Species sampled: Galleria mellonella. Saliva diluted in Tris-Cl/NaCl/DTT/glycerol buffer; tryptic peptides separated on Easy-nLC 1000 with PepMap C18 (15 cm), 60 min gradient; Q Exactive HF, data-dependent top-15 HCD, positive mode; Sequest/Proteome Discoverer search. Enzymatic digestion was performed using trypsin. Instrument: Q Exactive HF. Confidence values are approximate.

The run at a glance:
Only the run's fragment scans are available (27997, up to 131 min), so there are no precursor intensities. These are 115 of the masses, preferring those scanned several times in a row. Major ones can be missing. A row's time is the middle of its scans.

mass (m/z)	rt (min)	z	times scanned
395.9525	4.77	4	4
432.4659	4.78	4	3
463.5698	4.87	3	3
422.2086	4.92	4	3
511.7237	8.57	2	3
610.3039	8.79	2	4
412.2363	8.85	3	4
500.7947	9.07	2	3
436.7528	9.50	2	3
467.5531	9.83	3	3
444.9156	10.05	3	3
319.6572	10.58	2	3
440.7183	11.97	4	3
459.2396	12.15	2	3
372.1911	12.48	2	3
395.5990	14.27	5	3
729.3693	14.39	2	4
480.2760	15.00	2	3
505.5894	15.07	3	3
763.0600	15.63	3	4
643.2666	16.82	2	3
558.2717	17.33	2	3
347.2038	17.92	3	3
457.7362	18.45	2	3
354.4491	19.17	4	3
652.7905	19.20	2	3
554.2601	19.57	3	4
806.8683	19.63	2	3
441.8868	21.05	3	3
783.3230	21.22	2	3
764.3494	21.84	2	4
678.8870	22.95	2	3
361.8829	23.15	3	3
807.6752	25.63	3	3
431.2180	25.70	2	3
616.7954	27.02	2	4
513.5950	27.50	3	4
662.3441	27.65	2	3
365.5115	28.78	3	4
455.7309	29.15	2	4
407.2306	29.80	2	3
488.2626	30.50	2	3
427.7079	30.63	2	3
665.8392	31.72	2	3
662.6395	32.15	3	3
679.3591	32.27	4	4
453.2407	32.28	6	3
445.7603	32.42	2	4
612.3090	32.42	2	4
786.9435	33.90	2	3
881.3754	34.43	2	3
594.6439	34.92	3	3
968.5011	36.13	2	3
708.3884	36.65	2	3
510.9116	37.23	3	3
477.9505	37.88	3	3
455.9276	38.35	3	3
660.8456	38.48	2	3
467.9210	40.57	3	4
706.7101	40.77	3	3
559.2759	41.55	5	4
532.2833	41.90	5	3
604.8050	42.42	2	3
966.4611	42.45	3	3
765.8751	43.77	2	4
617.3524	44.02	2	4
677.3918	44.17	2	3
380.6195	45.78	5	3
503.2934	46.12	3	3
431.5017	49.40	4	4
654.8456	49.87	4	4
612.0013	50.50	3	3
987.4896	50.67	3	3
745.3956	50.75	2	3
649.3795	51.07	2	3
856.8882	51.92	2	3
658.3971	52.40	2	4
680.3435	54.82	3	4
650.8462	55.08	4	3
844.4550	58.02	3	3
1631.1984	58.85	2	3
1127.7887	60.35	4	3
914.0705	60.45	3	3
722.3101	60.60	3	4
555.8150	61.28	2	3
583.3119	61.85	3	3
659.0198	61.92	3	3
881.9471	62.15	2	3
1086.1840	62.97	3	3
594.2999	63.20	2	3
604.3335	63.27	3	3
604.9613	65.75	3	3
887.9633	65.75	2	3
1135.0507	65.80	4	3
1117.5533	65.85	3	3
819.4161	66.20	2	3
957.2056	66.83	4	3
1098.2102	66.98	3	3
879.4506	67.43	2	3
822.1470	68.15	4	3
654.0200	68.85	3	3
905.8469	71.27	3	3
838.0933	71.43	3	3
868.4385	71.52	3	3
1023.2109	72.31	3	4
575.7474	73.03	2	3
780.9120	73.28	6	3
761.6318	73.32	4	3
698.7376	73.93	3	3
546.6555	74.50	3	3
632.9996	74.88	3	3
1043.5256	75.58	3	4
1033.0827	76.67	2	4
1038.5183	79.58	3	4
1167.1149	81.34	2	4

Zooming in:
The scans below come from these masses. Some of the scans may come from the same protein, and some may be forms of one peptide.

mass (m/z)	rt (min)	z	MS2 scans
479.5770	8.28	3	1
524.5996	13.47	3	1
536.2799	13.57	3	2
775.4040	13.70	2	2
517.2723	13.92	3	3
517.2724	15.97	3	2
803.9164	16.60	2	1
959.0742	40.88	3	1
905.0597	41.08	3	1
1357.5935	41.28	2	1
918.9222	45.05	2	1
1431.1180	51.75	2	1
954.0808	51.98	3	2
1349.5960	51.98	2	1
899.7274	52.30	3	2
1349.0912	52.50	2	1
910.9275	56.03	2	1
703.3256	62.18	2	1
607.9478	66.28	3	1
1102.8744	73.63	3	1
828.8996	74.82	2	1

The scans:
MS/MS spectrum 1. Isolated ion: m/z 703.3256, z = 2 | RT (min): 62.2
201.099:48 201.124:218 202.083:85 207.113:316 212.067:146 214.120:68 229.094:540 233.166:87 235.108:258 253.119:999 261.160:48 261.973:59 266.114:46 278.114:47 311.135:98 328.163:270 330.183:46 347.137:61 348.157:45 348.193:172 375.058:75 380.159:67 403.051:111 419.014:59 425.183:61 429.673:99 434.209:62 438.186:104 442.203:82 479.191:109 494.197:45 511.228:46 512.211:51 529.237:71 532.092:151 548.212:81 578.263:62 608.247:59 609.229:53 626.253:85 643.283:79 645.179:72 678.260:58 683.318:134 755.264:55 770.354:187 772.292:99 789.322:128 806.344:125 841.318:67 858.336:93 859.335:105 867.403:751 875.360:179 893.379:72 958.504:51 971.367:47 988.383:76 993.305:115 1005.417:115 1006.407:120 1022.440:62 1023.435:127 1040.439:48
Candidate peptides:
#1 NNVNSNYSFLSF (confidence 99%)
Labelled peaks:
y2 +SF 253.119
b2 +NN 229.094
b3 +V 328.163
b4 +N 442.203
b5 +S 529.237
b6 +N 643.283
b7 +Y 806.344
b8 +S 893.379
b9 +F 1040.439
y2-H2O 235.108
y3-H2O 348.193
b2-NH3 212.067
b3-NH3 311.135
b4-NH3 425.183
b5-H2O 511.228
b5-NH3 512.211
b6-NH3 626.253
b7-NH3 789.322
b8-H2O 875.360
b9-H2O 1022.440
a2 201.099
LS internal 201.124
NS internal 202.083
NV internal 214.120
FL-CO internal 233.166
FL internal 261.160
NY internal 278.114
NSNY internal 479.191

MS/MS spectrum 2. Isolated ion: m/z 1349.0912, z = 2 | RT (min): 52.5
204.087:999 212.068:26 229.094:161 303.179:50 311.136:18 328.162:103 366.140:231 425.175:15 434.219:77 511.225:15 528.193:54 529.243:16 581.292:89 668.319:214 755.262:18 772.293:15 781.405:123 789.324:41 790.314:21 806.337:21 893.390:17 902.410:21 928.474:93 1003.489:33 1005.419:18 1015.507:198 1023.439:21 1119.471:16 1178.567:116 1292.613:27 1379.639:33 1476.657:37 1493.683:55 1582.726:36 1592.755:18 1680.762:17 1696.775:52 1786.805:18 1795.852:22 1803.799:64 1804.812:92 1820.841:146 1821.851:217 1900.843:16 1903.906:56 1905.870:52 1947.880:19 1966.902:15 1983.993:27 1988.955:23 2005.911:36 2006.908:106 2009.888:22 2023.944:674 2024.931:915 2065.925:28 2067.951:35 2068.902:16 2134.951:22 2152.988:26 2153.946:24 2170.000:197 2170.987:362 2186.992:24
Candidate peptides:
#1 NNVNSN(HexNAc2Hex2Fuc1)YSFLSFMQR (confidence 90%)
Labelled peaks:
y2 +QR 303.179
y3 +M 434.219
y4 +F 581.292
y5 +S 668.319
y6 +L 781.405
y7 +F 928.474
y8 +S 1015.507
y9 +Y 1178.567
y10 +N 1292.613
y11 +S 1379.639
y12 +N 1493.683
y13 +V 1592.755
b2 +NN 229.094
b3 +V 328.162
b5 +NS 529.243
b7 +NY 806.337
y12-NH3 1476.657
b2-NH3 212.068
b3-NH3 311.136
b4-NH3 425.175
b5-H2O 511.225
b7-NH3 789.324
HexNAc oxonium 204.087
HexHexNAc oxonium 366.140
Hex2HexNAc oxonium 528.193
Y0 1820.841
Y1 2023.944
Y1+Fuc 2170.000
Y0 13C 1821.851
Y1 13C 2024.931
Y1+Fuc 13C 2170.987

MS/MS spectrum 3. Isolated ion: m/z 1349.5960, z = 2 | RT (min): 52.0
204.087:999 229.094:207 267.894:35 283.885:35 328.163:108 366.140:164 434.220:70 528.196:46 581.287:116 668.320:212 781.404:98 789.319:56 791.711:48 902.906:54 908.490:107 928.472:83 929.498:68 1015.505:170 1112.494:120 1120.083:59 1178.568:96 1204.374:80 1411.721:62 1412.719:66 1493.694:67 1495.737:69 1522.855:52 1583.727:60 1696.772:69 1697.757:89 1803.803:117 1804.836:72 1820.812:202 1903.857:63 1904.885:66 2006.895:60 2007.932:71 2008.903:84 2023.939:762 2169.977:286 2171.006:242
Candidate peptides:
#1 NNVNSNYSFLSFMQR, glycosylated (about 876 Da of glycan, composition uncertain), taking the precursor as the M+1 isotope peak (confidence 90%)
Labelled peaks:
y3 +MQR 434.220
y4 +F 581.287
y5 +S 668.320
y6 +L 781.404
y7 +F 928.472
y8 +S 1015.505
y9 +Y 1178.568
y12 +NSN 1493.694
b2 +NN 229.094
b3 +V 328.163
b7-NH3 789.319
HexNAc oxonium 204.087
HexHexNAc oxonium 366.140
Hex2HexNAc oxonium 528.196
Y1 2023.939
Y1+Fuc 2169.977

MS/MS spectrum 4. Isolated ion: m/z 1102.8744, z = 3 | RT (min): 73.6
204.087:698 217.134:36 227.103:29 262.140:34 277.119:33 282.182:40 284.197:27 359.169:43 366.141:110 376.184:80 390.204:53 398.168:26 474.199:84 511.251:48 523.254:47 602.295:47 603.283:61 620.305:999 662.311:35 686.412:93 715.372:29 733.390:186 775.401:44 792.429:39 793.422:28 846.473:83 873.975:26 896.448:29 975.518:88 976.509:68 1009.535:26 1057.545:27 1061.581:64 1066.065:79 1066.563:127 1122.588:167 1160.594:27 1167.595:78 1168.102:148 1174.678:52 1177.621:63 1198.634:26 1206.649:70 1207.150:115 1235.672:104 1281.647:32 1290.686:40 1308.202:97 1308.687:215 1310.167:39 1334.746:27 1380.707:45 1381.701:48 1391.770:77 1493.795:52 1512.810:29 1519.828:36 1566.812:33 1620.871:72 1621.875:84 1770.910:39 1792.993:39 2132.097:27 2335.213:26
Candidate peptides:
#1 APIPEGN(HexNAc2Hex3)ITQGVIFELLPFNDK with an M+2 precursor (confidence 90%)
Labelled peaks:
y2 +DK 262.140
y3 +N 376.184
y4 +F 523.254
y5 +P 620.305
y6 +L 733.390
y7 +L 846.473
y8 +E 975.518
y9 +F 1122.588
y10 +I 1235.672
y11 +V 1334.746
y12 +G 1391.770
y13 +Q 1519.828
y14 +T 1620.871
y19^2 1066.065
b3 +API 282.182
b8 792.429
b12 1177.621
b15 +IFE 1566.812
b17 +LL 1792.993
y5-H2O 602.295
y5-NH3 603.283
y6-H2O 715.372
y19-NH3^2 1057.545
b7-NH3 662.311
b8-NH3 775.401
b12-NH3 1160.594
HexNAc oxonium 204.087
HexHexNAc oxonium 366.141
Y0^2 1206.649
Y1^2 1308.202
PE internal 227.103
FE internal 277.119
IFE internal 390.204
PEGN internal 398.168
PFND internal 474.199
PEGNI internal 511.251
y19^2 13C 1066.563
Y0^2 13C 1207.150
y14 13C 1621.875

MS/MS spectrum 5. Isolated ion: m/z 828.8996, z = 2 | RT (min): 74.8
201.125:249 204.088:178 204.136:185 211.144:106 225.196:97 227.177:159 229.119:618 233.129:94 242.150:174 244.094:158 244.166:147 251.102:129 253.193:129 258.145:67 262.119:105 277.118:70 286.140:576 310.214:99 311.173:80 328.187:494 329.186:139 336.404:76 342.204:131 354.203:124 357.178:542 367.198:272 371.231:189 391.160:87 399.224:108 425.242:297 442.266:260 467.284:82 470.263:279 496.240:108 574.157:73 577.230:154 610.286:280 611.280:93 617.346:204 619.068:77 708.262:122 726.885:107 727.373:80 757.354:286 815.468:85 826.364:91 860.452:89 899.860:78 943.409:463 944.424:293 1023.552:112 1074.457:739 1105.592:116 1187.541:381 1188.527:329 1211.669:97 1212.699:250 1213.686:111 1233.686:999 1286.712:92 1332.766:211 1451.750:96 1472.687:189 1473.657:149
Candidate peptides:
#1 ALGDLLMDAFNEYGK (confidence 99%)
Labelled peaks:
y2 +GK 204.136
y3 +Y 367.198
y4 +E 496.240
y5 +N 610.286
y6 +F 757.354
y8 +DA 943.409
y9 +M 1074.457
y10 +L 1187.541
y13 +GDL 1472.687
b3 +ALG 242.150
b4 +D 357.178
b5 +L 470.263
a5 442.266
LGD internal 286.140
DLL internal 342.204
FNE internal 391.160
LGDL internal 399.224

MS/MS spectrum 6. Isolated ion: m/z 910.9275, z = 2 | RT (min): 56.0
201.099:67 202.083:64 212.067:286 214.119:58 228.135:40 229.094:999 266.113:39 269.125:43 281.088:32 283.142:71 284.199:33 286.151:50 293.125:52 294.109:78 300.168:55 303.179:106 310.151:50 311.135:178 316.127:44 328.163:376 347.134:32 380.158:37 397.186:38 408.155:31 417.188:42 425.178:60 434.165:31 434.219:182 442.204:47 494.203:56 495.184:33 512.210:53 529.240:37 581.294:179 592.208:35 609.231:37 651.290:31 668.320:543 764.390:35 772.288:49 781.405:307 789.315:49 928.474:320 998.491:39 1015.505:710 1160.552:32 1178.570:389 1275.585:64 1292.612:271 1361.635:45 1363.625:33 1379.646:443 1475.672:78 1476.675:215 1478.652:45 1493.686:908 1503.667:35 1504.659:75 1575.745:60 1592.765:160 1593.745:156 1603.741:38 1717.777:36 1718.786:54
Against scan 1, this peptide measures about 415.20 Da heavier. The peaks in common include scan 1's b2, b3, b4 and b5. Moved by the same mass: that scan's y2 to 668.320 (y5 here).
Candidate peptides:
#1 NNVNSNYSFLSFMQR (confidence 99%)
Labelled peaks:
y2 +QR 303.179
y3 +M 434.219
y4 +F 581.294
y5 +S 668.320
y6 +L 781.405
y7 +F 928.474
y8 +S 1015.505
y9 +Y 1178.570
y10 +N 1292.612
y11 +S 1379.646
y12 +N 1493.686
y13 +V 1592.765
b2 +NN 229.094
b3 +V 328.163
b4 +N 442.204
b5 +S 529.240
y2-NH3 286.151
y3-NH3 417.188
y5-NH3 651.290
y9-H2O 1160.552
y10-NH3 1275.585
y11-H2O 1361.635
y12-H2O 1475.672
b2-NH3 212.067
b3-H2O 310.151
b3-NH3 311.135
b4-NH3 425.178
b5-NH3 512.210
b7-NH3 789.315
a2 201.099
a3 300.168
NS internal 202.083
NV internal 214.119
NSN internal 316.127

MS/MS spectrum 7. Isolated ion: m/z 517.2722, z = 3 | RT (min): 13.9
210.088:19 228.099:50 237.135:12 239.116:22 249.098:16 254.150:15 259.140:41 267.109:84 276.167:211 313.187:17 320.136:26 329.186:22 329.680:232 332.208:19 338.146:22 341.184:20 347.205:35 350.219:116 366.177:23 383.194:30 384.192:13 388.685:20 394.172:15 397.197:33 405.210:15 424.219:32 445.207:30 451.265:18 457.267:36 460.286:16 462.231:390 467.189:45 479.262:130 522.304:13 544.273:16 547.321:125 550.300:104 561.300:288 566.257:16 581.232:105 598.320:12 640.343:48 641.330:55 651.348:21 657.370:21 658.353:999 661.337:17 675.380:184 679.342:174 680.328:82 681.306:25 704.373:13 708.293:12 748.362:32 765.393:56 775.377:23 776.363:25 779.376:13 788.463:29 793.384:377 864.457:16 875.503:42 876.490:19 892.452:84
Candidate peptides:
#1 LVHEAENVPVGETR (confidence 99%)
Labelled peaks:
y2 +TR 276.167
y3 +E 405.210
y4 +G 462.231
y5 +V 561.300
y6 +P 658.353
y6^2 329.680
b3 +LVH 350.219
b4 +E 479.262
b5 +A 550.300
b6 +E 679.342
b7 +N 793.384
b7^2 397.197
b8 +V 892.452
y2-NH3 259.140
y4-NH3 445.207
y5-NH3 544.273
y6-H2O 640.343
y6-NH3 641.330
b3-H2O 332.208
b6-H2O 661.337
b7-H2O 775.377
b7-NH3 776.363
b7-NH3^2 388.685
a4 451.265
a5 522.304
a6 651.348
a7 765.393
a8 864.457
VH internal 237.135
HE-CO internal 239.116
HE-H2O internal 249.098
PVG internal 254.150
HE internal 267.109
HEA-H2O internal 320.136
HEA internal 338.146
VHE internal 366.177
PVGE internal 383.194
HEAE internal 467.189

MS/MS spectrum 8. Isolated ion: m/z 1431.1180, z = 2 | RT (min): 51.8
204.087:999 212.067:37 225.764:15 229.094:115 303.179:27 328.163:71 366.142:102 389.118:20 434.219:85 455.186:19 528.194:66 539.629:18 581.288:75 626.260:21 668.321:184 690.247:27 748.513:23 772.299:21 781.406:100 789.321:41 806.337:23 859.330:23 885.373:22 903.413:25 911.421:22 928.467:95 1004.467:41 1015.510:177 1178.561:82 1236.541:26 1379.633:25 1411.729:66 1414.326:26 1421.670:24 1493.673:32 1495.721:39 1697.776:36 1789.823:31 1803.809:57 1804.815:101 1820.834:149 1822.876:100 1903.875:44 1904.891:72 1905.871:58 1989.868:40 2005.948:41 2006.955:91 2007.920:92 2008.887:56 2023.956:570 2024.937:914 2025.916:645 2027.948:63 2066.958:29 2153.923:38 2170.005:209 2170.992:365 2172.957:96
Candidate peptides:
#1 NNVNSN(HexNAc2Hex3Fuc1)YSFLSFMQR with an M+2 precursor (confidence 90%)
Labelled peaks:
y2 +QR 303.179
y3 +M 434.219
y4 +F 581.288
y5 +S 668.321
y6 +L 781.406
y7 +F 928.467
y8 +S 1015.510
y9 +Y 1178.561
y11 +SN 1379.633
y12 +N 1493.673
b2 +NN 229.094
b3 +V 328.163
b7 806.337
b2-NH3 212.067
b6-NH3 626.260
b7-NH3 789.321
HexNAc oxonium 204.087
HexHexNAc oxonium 366.142
Hex2HexNAc oxonium 528.194
Y0 1820.834
Y1+Fuc 2170.005
Y1+Fuc 13C 2170.992

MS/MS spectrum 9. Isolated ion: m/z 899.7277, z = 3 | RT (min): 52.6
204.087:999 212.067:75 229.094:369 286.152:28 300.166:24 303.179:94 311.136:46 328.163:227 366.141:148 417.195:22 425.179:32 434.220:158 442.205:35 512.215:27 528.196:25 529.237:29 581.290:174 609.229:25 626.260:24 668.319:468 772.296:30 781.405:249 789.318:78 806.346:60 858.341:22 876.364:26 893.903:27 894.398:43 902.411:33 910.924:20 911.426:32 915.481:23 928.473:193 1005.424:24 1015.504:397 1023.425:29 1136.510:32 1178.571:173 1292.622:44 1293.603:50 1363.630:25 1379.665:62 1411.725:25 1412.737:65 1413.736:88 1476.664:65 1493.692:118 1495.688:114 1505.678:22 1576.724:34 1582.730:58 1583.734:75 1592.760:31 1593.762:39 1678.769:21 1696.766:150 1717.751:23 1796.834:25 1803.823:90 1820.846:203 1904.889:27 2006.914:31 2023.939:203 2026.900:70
Candidate peptides:
#1 NNVNSNYSFLSFMQR with an N-glycan of about 876 Da, composition not settled (confidence 90%)
Labelled peaks:
y2 +QR 303.179
y3 +M 434.220
y4 +F 581.290
y5 +S 668.319
y6 +L 781.405
y7 +F 928.473
y8 +S 1015.504
y9 +Y 1178.571
y10 +N 1292.622
y12 +NS 1493.692
y13 +V 1592.760
b2 +NN 229.094
b3 +V 328.163
b4 +N 442.205
b5 +S 529.237
b7 +NY 806.346
y2-NH3 286.152
y3-NH3 417.195
y12-NH3 1476.664
b2-NH3 212.067
b3-NH3 311.136
b4-NH3 425.179
b5-NH3 512.215
b6-NH3 626.260
b7-NH3 789.318
b9-NH3 1023.425
b10-NH3 1136.510
a3 300.166
HexNAc oxonium 204.087
HexHexNAc oxonium 366.141
Hex2HexNAc oxonium 528.196
Y0^2 910.924
Y0 1820.846
Y1 2023.939
Y0^2 13C 911.426
y13 13C 1593.762

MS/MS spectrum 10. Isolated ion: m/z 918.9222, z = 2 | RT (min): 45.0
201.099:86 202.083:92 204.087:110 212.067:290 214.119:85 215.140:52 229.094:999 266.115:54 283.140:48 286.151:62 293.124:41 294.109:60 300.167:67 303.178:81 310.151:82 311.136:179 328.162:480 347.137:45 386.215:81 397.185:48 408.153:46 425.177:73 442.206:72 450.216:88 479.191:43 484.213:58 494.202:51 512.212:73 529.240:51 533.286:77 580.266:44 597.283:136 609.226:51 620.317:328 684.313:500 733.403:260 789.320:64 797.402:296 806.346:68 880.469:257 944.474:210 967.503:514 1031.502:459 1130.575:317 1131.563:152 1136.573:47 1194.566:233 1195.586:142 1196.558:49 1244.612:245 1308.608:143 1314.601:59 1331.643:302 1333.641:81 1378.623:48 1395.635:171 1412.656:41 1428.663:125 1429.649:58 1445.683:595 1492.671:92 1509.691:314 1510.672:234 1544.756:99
Against scan 6, the neutral mass is about 15.99 Da heavier. The peaks in common include that scan's b2, b3, b4, b5 and y2. Moved by the same mass: scan 6's y3 to 450.216, y4 to 597.283, y5 to 684.313, y6 to 797.402, y7 to 944.474.
Candidate peptides:
#1 NNVNSNYSFLSFM(ox)QR (confidence 99%)
Labelled peaks:
y2 +QR 303.178
y3 +M(ox) 450.216
y4 +F 597.283
y5 +S 684.313
y6 +L 797.402
y7 +F 944.474
y8 +S 1031.502
y9 +Y 1194.566
y10 +N 1308.608
y11 +S 1395.635
y12 +N 1509.691
b2 +NN 229.094
b3 +V 328.162
b4 +N 442.206
b5 +S 529.240
b7 +NY 806.346
y2-NH3 286.151
y3-CH4SO 386.215
y4-CH4SO 533.286
y5-CH4SO 620.317
y6-CH4SO 733.403
y7-CH4SO 880.469
y8-CH4SO 967.503
y9-CH4SO 1130.575
y10-CH4SO 1244.612
y11-CH4SO 1331.643
y11-NH3 1378.623
y12-CH4SO 1445.683
y12-NH3 1492.671
y13-CH4SO 1544.756
b2-NH3 212.067
b3-H2O 310.151
b3-NH3 311.136
b4-NH3 425.177
b5-NH3 512.212
b7-NH3 789.320
a2 201.099
a3 300.167
NS internal 202.083
NV internal 214.119
NSNY internal 479.191

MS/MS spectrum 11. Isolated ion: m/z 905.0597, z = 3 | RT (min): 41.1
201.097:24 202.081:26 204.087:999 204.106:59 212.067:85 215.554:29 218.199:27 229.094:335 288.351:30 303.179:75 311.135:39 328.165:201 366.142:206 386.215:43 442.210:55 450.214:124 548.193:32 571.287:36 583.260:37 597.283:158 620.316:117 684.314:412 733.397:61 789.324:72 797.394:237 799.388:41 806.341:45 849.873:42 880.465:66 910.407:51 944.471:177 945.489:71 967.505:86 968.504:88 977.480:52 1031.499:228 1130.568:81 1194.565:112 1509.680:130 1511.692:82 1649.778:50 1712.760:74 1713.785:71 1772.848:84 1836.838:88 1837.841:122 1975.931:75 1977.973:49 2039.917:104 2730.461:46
Candidate peptides:
#1 NNVNSNYSFLSFM(ox)QR plus an N-glycan near 876 Da; its composition is open (confidence 90%)
Labelled peaks:
y2 +QR 303.179
y3 +M(ox) 450.214
y4 +F 597.283
y5 +S 684.314
y6 +L 797.394
y7 +F 944.471
y8 +S 1031.499
y9 +Y 1194.565
y12 +NSN 1509.680
b2 +NN 229.094
b3 +V 328.165
b4 +N 442.210
b7 +SNY 806.341
y3-CH4SO 386.215
y5-CH4SO 620.316
y6-CH4SO 733.397
y7-CH4SO 880.465
y8-CH4SO 967.505
y9-CH4SO 1130.568
b2-NH3 212.067
b3-NH3 311.135
b7-NH3 789.324
a2 201.097
HexNAc oxonium 204.087
HexHexNAc oxonium 366.142
Y0 1836.838
Y1 2039.917
NS internal 202.081
y8-CH4SO 13C 968.504
Y0 13C 1837.841

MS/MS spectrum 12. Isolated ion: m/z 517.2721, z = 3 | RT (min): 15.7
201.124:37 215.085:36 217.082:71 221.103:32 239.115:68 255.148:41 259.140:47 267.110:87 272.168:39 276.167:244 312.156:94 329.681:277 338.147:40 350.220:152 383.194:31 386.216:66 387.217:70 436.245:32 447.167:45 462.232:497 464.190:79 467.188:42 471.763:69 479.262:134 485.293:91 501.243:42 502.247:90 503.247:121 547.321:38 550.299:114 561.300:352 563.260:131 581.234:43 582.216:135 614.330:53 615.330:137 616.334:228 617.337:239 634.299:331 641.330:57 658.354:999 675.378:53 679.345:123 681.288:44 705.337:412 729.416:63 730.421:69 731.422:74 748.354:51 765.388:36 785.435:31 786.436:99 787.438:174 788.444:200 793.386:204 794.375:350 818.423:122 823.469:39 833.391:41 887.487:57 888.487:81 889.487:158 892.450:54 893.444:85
Same precursor as scan 7, but 2 min later. Shared peaks include scan 7's b6, b7, b8, y2, y4, y5, y6 and y6^2.
Candidate peptides:
#1 LVHEAENVPVGETR (confidence 99%)
Labelled peaks:
y2 +TR 276.167
y4 +GE 462.232
y5 +V 561.300
y6 +P 658.354
y6^2 329.681
b3 +LVH 350.220
b4 +E 479.262
b5 +A 550.299
b6 +E 679.345
b7 +N 793.386
b8 +V 892.450
y2-NH3 259.140
y6-NH3 641.330
a7 765.388
HEA internal 338.147
PVGE internal 383.194
HEAE internal 467.188

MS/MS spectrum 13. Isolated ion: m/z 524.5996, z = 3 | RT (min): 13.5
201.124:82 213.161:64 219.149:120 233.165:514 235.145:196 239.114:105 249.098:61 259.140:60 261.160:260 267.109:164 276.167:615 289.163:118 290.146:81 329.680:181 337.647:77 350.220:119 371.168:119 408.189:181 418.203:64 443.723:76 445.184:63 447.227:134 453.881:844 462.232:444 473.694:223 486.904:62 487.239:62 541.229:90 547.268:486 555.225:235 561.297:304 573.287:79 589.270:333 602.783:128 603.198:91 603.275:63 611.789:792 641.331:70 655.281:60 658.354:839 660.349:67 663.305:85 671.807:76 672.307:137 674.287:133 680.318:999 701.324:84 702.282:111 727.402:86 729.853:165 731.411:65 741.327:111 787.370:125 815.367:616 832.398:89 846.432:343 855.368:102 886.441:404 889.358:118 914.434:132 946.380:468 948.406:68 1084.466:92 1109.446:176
Compared with scan 7, this peptide measures about 21.98 Da heavier. Recurring here: scan 7's b3, y2, y4, y5, y6 and y6^2. Shifted by that mass, divided by the ion's charge: scan 7's b6 to 701.324, b7 to 815.367, b7^2 to 408.189, b8 to 914.434.
Candidate peptides:
#1 LVHEAENVPVGETR + a sodium ion in place of a proton (+21.982 Da) (site open) (confidence 90%)
Labelled peaks:
y2 +TR 276.167
y4 +GE 462.232
y5 +V 561.297
y6 +P 658.354
y6^2 329.680
y10^2 547.268
y11^2 +E 611.789
y12^2 +H 680.318
y12^3 453.881
y13^2 +V 729.853
y13^3 486.904
b2 +LV 213.161
b3 +H 350.220
b6 +EAE(na) 701.324
b7 +N 815.367
b7^2 408.189
b8 +V 914.434
y2-NH3 259.140
y6-NH3 641.331
y11-H2O^2 602.783
y11-NH3^2 603.275
y12-NH3^2 671.807
a7 787.370
a8 886.441
HE-CO internal 239.114
HE-H2O internal 249.098
HE internal 267.109
y13^3 13C 487.239

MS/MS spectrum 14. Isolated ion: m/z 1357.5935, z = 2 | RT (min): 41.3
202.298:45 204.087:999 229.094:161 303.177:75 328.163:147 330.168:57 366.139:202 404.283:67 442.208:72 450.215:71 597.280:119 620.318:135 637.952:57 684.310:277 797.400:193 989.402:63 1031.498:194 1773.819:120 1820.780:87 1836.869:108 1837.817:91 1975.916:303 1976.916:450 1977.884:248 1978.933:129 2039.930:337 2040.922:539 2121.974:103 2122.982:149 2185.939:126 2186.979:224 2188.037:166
Candidate peptides:
#1 NNVNSNYSFLSFM(ox)QR, glycosylated (about 876 Da of glycan, composition uncertain), taking the precursor as the M+1 isotope peak (confidence 90%)
Labelled peaks:
y2 +QR 303.177
y3 +M(ox) 450.215
y4 +F 597.280
y5 +S 684.310
y6 +L 797.400
y8 +SF 1031.498
b2 +NN 229.094
b3 +V 328.163
b4 +N 442.208
y5-CH4SO 620.318
HexNAc oxonium 204.087
HexHexNAc oxonium 366.139
Y0 1836.869
Y1 2039.930
Y1+Fuc 2185.939
Y1 13C 2040.922

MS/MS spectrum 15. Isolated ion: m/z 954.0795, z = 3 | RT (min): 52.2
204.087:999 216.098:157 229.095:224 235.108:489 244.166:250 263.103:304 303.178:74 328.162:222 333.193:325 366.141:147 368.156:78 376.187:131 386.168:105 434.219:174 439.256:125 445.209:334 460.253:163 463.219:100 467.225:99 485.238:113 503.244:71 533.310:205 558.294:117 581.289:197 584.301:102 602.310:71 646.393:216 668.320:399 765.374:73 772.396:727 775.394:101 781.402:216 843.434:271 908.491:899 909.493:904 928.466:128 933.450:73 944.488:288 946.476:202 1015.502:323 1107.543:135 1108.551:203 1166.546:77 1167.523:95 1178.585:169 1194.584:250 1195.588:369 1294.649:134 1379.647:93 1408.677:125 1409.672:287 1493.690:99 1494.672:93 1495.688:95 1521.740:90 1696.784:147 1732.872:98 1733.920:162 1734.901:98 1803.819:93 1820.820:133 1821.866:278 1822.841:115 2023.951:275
Candidate peptides: unidentified

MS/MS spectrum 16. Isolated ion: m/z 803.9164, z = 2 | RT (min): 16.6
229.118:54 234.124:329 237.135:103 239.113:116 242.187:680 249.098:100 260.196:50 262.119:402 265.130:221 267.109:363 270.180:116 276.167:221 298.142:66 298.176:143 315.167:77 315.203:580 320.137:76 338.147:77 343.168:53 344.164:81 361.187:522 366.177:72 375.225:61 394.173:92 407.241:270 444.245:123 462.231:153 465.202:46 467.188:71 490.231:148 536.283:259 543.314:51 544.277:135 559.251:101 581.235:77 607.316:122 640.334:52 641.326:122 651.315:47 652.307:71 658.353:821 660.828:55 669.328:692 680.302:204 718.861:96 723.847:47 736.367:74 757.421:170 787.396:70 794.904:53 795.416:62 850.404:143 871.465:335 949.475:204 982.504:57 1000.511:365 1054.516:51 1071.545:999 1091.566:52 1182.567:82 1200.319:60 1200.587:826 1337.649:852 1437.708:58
Relative to scan 7, the neutral mass is about 57.02 Da heavier. Recurring here: that scan's y2, y4 and y6. Shifted by that mass: that scan's b3 to 407.241, b4 to 536.283, b5 to 607.316, b6 to 736.367, b7 to 850.404.
Candidate peptides:
#1 (cam)-LVHEAENVPVGETR (confidence 90%)
Labelled peaks:
y2 +TR 276.167
y4 +GE 462.231
y6 +PV 658.353
y7 +V 757.421
y8 +N 871.465
y9 +E 1000.511
y10 +A 1071.545
y11 +E 1200.587
y12 +H 1337.649
y12^2 669.328
y13^2 +V 718.861
b2 +(cam)-LV 270.180
b3 +H 407.241
b4 +E 536.283
b5 +A 607.316
b6 +E 736.367
b7 +N 850.404
b8 +V 949.475
y5-NH3 544.277
y6-NH3 641.326
y9-H2O 982.504
y10-NH3 1054.516
y11-H2O 1182.567
a2 242.187
prec-H2O^2 794.904
VH internal 237.135
HE-CO internal 239.113
HE-H2O internal 249.098
HE internal 267.109
HEA-H2O internal 320.137
HEA internal 338.147
VHE internal 366.177
HEAE internal 467.188

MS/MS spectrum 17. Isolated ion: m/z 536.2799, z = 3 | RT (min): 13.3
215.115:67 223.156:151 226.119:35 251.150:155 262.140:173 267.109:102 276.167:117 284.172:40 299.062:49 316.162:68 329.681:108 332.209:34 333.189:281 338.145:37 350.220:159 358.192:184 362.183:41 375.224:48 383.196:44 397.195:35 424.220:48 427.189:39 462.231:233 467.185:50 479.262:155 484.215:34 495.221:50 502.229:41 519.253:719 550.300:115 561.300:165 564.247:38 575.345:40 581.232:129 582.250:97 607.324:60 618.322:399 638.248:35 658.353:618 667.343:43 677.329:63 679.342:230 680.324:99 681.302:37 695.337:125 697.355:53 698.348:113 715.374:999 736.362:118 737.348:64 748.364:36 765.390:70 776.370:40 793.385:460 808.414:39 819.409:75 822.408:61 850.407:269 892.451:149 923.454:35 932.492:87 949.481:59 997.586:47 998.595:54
Candidate peptides:
#1 LVHEAENVPVGE(cam)TR (confidence 35%)
#2 another sequence or form (confidence 65%)
Labelled peaks:
y2 +TR 276.167
y3 +E(cam) 462.231
y4 +G 519.253
y5 +V 618.322
y6 +P 715.374
y6^2 358.192
b3 +LVH 350.220
b4 +E 479.262
b5 +A 550.300
b6 +E 679.342
b7 +N 793.385
b7^2 397.195
b8 +V 892.451
y4-NH3 502.229
y6-NH3 698.348
b3-H2O 332.209
a7 765.390
HE internal 267.109
HEA internal 338.145

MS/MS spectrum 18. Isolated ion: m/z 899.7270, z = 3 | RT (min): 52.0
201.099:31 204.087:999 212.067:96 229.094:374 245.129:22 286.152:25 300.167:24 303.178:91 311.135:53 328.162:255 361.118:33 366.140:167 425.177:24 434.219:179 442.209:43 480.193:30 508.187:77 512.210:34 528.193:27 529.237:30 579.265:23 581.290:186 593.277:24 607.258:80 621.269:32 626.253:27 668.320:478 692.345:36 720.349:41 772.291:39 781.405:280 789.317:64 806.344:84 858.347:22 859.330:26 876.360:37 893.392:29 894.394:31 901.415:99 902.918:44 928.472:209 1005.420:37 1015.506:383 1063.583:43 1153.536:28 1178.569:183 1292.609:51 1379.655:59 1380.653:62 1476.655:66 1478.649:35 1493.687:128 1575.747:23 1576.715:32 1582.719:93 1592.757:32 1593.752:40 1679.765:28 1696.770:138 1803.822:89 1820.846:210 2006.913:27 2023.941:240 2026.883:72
Candidate peptides: not identified

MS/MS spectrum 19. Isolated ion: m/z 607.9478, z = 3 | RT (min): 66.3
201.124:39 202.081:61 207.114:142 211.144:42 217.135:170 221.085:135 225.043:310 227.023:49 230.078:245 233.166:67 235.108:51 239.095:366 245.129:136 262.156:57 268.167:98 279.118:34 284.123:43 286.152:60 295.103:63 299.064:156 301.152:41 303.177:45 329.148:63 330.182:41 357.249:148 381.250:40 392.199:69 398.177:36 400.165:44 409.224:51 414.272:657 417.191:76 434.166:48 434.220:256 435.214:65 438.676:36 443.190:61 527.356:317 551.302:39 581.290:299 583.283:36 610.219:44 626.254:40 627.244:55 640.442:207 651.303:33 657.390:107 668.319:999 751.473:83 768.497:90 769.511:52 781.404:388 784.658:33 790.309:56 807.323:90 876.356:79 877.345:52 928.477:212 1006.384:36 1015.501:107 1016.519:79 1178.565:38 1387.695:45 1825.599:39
Against scan 6, the neutral mass is about 0.98 Da heavier. Recurring here: that scan's y2, y3, y4, y5, y6, y7, y8 and y9. Moved by the same mass: that scan's b2 to 230.078, b3 to 329.148, b4 to 443.190.
Candidate peptides:
#1 NN(deam)VNSNYSFLSFMQR (confidence 65%)
#2 N(deam)NVNSNYSFLSFMQR (confidence 30%)
The site of the modification is ambiguous.
Labelled peaks (first sequence):
y2 +QR 303.177
y3 +M 434.220
y4 +F 581.290
y5 +S 668.319
y6 +L 781.404
y7 +F 928.477
y8 +S 1015.501
y9 +Y 1178.565
b2 +NN(deam) 230.078
b3 +V 329.148
b4 +N 443.190
b7 +SNY 807.323
y2-NH3 286.152
y3-NH3 417.191
y5-NH3 651.303
b6-H2O 626.254
b6-NH3 627.244
b7-NH3 790.309
b8-H2O 876.356
b8-NH3 877.345
a2 202.081
a3 301.152
LS internal 201.124
SF-CO internal 207.114
SF internal 235.108
FM internal 279.118

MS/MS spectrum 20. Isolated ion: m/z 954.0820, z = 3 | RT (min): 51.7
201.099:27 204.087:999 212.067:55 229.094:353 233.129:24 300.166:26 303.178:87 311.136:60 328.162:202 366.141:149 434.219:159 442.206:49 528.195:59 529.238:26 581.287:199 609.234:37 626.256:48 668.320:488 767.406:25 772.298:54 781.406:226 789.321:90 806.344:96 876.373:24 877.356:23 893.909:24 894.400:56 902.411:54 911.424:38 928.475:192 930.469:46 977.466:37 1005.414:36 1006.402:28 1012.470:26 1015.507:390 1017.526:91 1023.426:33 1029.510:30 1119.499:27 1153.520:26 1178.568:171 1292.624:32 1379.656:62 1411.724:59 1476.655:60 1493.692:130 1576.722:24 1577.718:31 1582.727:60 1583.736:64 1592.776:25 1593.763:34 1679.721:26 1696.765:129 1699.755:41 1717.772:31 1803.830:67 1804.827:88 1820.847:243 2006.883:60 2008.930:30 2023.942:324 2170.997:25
Candidate peptides:
#1 NNVNSNYSFLSFMQR, glycosylated (about 1038 Da of glycan, composition uncertain), taking the precursor as the M+1 isotope peak (confidence 90%)
Labelled peaks:
y2 +QR 303.178
y3 +M 434.219
y4 +F 581.287
y5 +S 668.320
y6 +L 781.406
y7 +F 928.475
y8 +S 1015.507
y9 +Y 1178.568
y10 +N 1292.624
y11 +S 1379.656
y12 +N 1493.692
b2 +NN 229.094
b3 +V 328.162
b4 +N 442.206
b5 +S 529.238
b7 +NY 806.344
y12-NH3 1476.655
b2-NH3 212.067
b3-NH3 311.136
b6-NH3 626.256
b7-NH3 789.321
b9-NH3 1023.426
a2 201.099
a3 300.166
HexNAc oxonium 204.087
HexHexNAc oxonium 366.141
Hex2HexNAc oxonium 528.195
Y1^2 1012.470
Y0 1820.847

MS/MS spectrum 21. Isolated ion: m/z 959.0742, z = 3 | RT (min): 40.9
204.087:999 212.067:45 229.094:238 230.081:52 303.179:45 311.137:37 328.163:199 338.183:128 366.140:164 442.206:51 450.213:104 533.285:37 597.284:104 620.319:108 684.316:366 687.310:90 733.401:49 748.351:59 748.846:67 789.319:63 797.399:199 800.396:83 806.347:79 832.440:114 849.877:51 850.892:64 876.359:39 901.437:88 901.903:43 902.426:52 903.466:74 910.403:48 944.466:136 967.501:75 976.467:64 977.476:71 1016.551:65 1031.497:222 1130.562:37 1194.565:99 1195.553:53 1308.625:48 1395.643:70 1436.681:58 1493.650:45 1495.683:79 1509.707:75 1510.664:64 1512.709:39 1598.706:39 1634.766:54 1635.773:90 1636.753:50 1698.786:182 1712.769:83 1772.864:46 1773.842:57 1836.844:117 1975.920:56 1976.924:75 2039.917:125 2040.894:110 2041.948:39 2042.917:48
Candidate peptides:
#1 NNVNSNYSFLSFM(ox)QR plus an N-glycan near 1038 Da; its composition is open (confidence 90%)
Labelled peaks:
y2 +QR 303.179
y3 +M(ox) 450.213
y4 +F 597.284
y5 +S 684.316
y6 +L 797.399
y7 +F 944.466
y8 +S 1031.497
y9 +Y 1194.565
y11 +SN 1395.643
b2 +NN 229.094
b3 +V 328.163
b4 +N 442.206
b7 +SNY 806.347
y4-CH4SO 533.285
y5-CH4SO 620.319
y6-CH4SO 733.401
y8-CH4SO 967.501
y9-CH4SO 1130.562
b2-NH3 212.067
b3-NH3 311.137
b7-NH3 789.319
b8-NH3 876.359
HexNAc oxonium 204.087
HexHexNAc oxonium 366.140
Y0 1836.844
Y1 2039.917

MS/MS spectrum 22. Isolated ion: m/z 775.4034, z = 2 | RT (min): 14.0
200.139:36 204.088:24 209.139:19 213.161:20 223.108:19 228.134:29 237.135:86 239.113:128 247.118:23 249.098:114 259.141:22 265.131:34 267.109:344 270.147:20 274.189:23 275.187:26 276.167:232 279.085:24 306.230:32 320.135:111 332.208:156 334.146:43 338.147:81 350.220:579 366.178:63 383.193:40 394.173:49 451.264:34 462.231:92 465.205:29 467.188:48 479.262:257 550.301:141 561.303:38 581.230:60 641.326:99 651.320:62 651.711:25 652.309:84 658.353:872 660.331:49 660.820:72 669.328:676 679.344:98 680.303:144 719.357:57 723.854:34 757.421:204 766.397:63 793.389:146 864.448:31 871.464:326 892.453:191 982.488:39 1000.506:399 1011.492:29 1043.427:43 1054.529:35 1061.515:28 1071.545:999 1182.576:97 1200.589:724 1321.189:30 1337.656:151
Same neutral mass as scan 12, at another charge, but 2 min earlier. Shared peaks include scan 12's b5, b6, b7, b8, y2, y4, y5 and y6.
Candidate peptides:
#1 LVHEAENVPVGETR (confidence 99%)
Labelled peaks:
y2 +TR 276.167
y4 +GE 462.231
y5 +V 561.303
y6 +P 658.353
y7 +V 757.421
y8 +N 871.464
y9 +E 1000.506
y10 +A 1071.545
y11 +E 1200.589
y12 +H 1337.656
y12^2 669.328
b2 +LV 213.161
b3 +H 350.220
b4 +E 479.262
b5 +A 550.301
b6 +E 679.344
b7 +N 793.389
b8 +V 892.453
y2-NH3 259.141
y6-NH3 641.326
y9-H2O 982.488
y11-H2O 1182.576
y12-NH3^2 660.820
b3-H2O 332.208
a4 451.264
prec-H2O^2 766.397
VH-CO internal 209.139
VH internal 237.135
HE-CO internal 239.113
HE-H2O internal 249.098
HE internal 267.109
HEA-H2O internal 320.135
HEA internal 338.147
VHE internal 366.178
PVGE internal 383.193
HEAE internal 467.188

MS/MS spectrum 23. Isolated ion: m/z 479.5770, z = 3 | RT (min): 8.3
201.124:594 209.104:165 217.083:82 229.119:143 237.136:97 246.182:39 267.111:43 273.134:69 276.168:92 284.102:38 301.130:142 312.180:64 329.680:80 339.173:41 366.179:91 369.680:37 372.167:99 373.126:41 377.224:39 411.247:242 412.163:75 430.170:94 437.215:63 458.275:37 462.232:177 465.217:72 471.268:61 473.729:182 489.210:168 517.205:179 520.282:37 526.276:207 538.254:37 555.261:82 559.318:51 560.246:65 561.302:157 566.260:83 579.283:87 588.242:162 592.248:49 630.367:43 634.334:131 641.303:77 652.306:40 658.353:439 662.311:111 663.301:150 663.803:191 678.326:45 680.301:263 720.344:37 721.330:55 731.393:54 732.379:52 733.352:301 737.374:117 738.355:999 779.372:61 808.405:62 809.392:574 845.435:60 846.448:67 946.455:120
Compared with scan 22, the neutral mass is about 113.08 Da lighter. Shared peaks include scan 22's y2, y4, y5 and y6. Moved by the same mass: scan 22's b3 to 237.136 (b2 here), b4 to 366.179 (b3 here), b5 to 437.215 (b4 here), b6 to 566.260 (b5 here), b7 to 680.301 (b6 here).
Candidate peptides:
#1 VHEAENVPVGETR (confidence 99%)
Labelled peaks:
y2 +TR 276.168
y4 +GE 462.232
y5 +V 561.302
y6 +P 658.353
y6^2 329.680
b2 +VH 237.136
b3 +E 366.179
b4 +A 437.215
b5 +E 566.260
b6 +N 680.301
b7 +V 779.372
a6 652.306

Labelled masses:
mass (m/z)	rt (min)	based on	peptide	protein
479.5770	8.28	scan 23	VHEAENVPVGETR	Apl
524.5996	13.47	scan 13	LVHEAENVPVGETR with a sodium ion in place of a proton (+21.982 Da); the site is not settled	Apl
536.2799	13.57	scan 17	LVHEAENVPVGE(cam)TR (only a guess)	Apl, if the peptide is right
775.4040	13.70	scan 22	LVHEAENVPVGETR	Apl
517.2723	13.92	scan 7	LVHEAENVPVGETR	Apl
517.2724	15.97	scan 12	LVHEAENVPVGETR	Apl
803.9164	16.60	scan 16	(cam)-LVHEAENVPVGETR	Apl
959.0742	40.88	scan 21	NNVNSNYSFLSFM(ox)QR with an N-glycan of about 1038 Da, composition not settled	Apl
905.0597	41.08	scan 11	NNVNSNYSFLSFM(ox)QR plus an N-glycan near 876 Da; its composition is open	Apl
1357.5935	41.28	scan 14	NNVNSNYSFLSFM(ox)QR, glycosylated (about 876 Da of glycan, composition uncertain), taking the precursor as the M+1 isotope peak	Apl
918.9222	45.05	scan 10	NNVNSNYSFLSFM(ox)QR	Apl
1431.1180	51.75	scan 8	NNVNSN(HexNAc2Hex3Fuc1)YSFLSFMQR with an M+2 precursor	Apl
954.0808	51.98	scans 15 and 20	NNVNSNYSFLSFMQR with an N-glycan of about 1038 Da, composition not settled, taking the precursor as the M+1 isotope peak	Apl
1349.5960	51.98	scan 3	NNVNSNYSFLSFMQR plus an N-glycan near 876 Da; its composition is open, taking the precursor as the M+1 isotope peak	Apl
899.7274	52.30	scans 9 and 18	NNVNSNYSFLSFMQR with an N-glycan of about 876 Da, composition not settled	Apl
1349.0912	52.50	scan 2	NNVNSN(HexNAc2Hex2Fuc1)YSFLSFMQR	Apl
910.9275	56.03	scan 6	NNVNSNYSFLSFMQR	Apl
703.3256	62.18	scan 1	NNVNSNYSFLSF	Apl
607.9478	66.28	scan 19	NN(deam)VNSNYSFLSFMQR (site uncertain)	Apl
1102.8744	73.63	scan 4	APIPEGN(HexNAc2Hex3)ITQGVIFELLPFNDK with an M+2 precursor	Apl
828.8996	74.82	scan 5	ALGDLLMDAFNEYGK	Apl

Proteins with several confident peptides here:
- Scans 1, 2, 3, 4, 5, 6, 7, 8, 9, 10, 11, 12, 13, 14, 16, 19, 20, 21, 22 and 23: 6 peptides of apyrase (Apl, A0A3G1T1Q5). These scans cover residues 334-347, 361-390 and 395-416 of its 545 residues. Scan 17 may belong here too.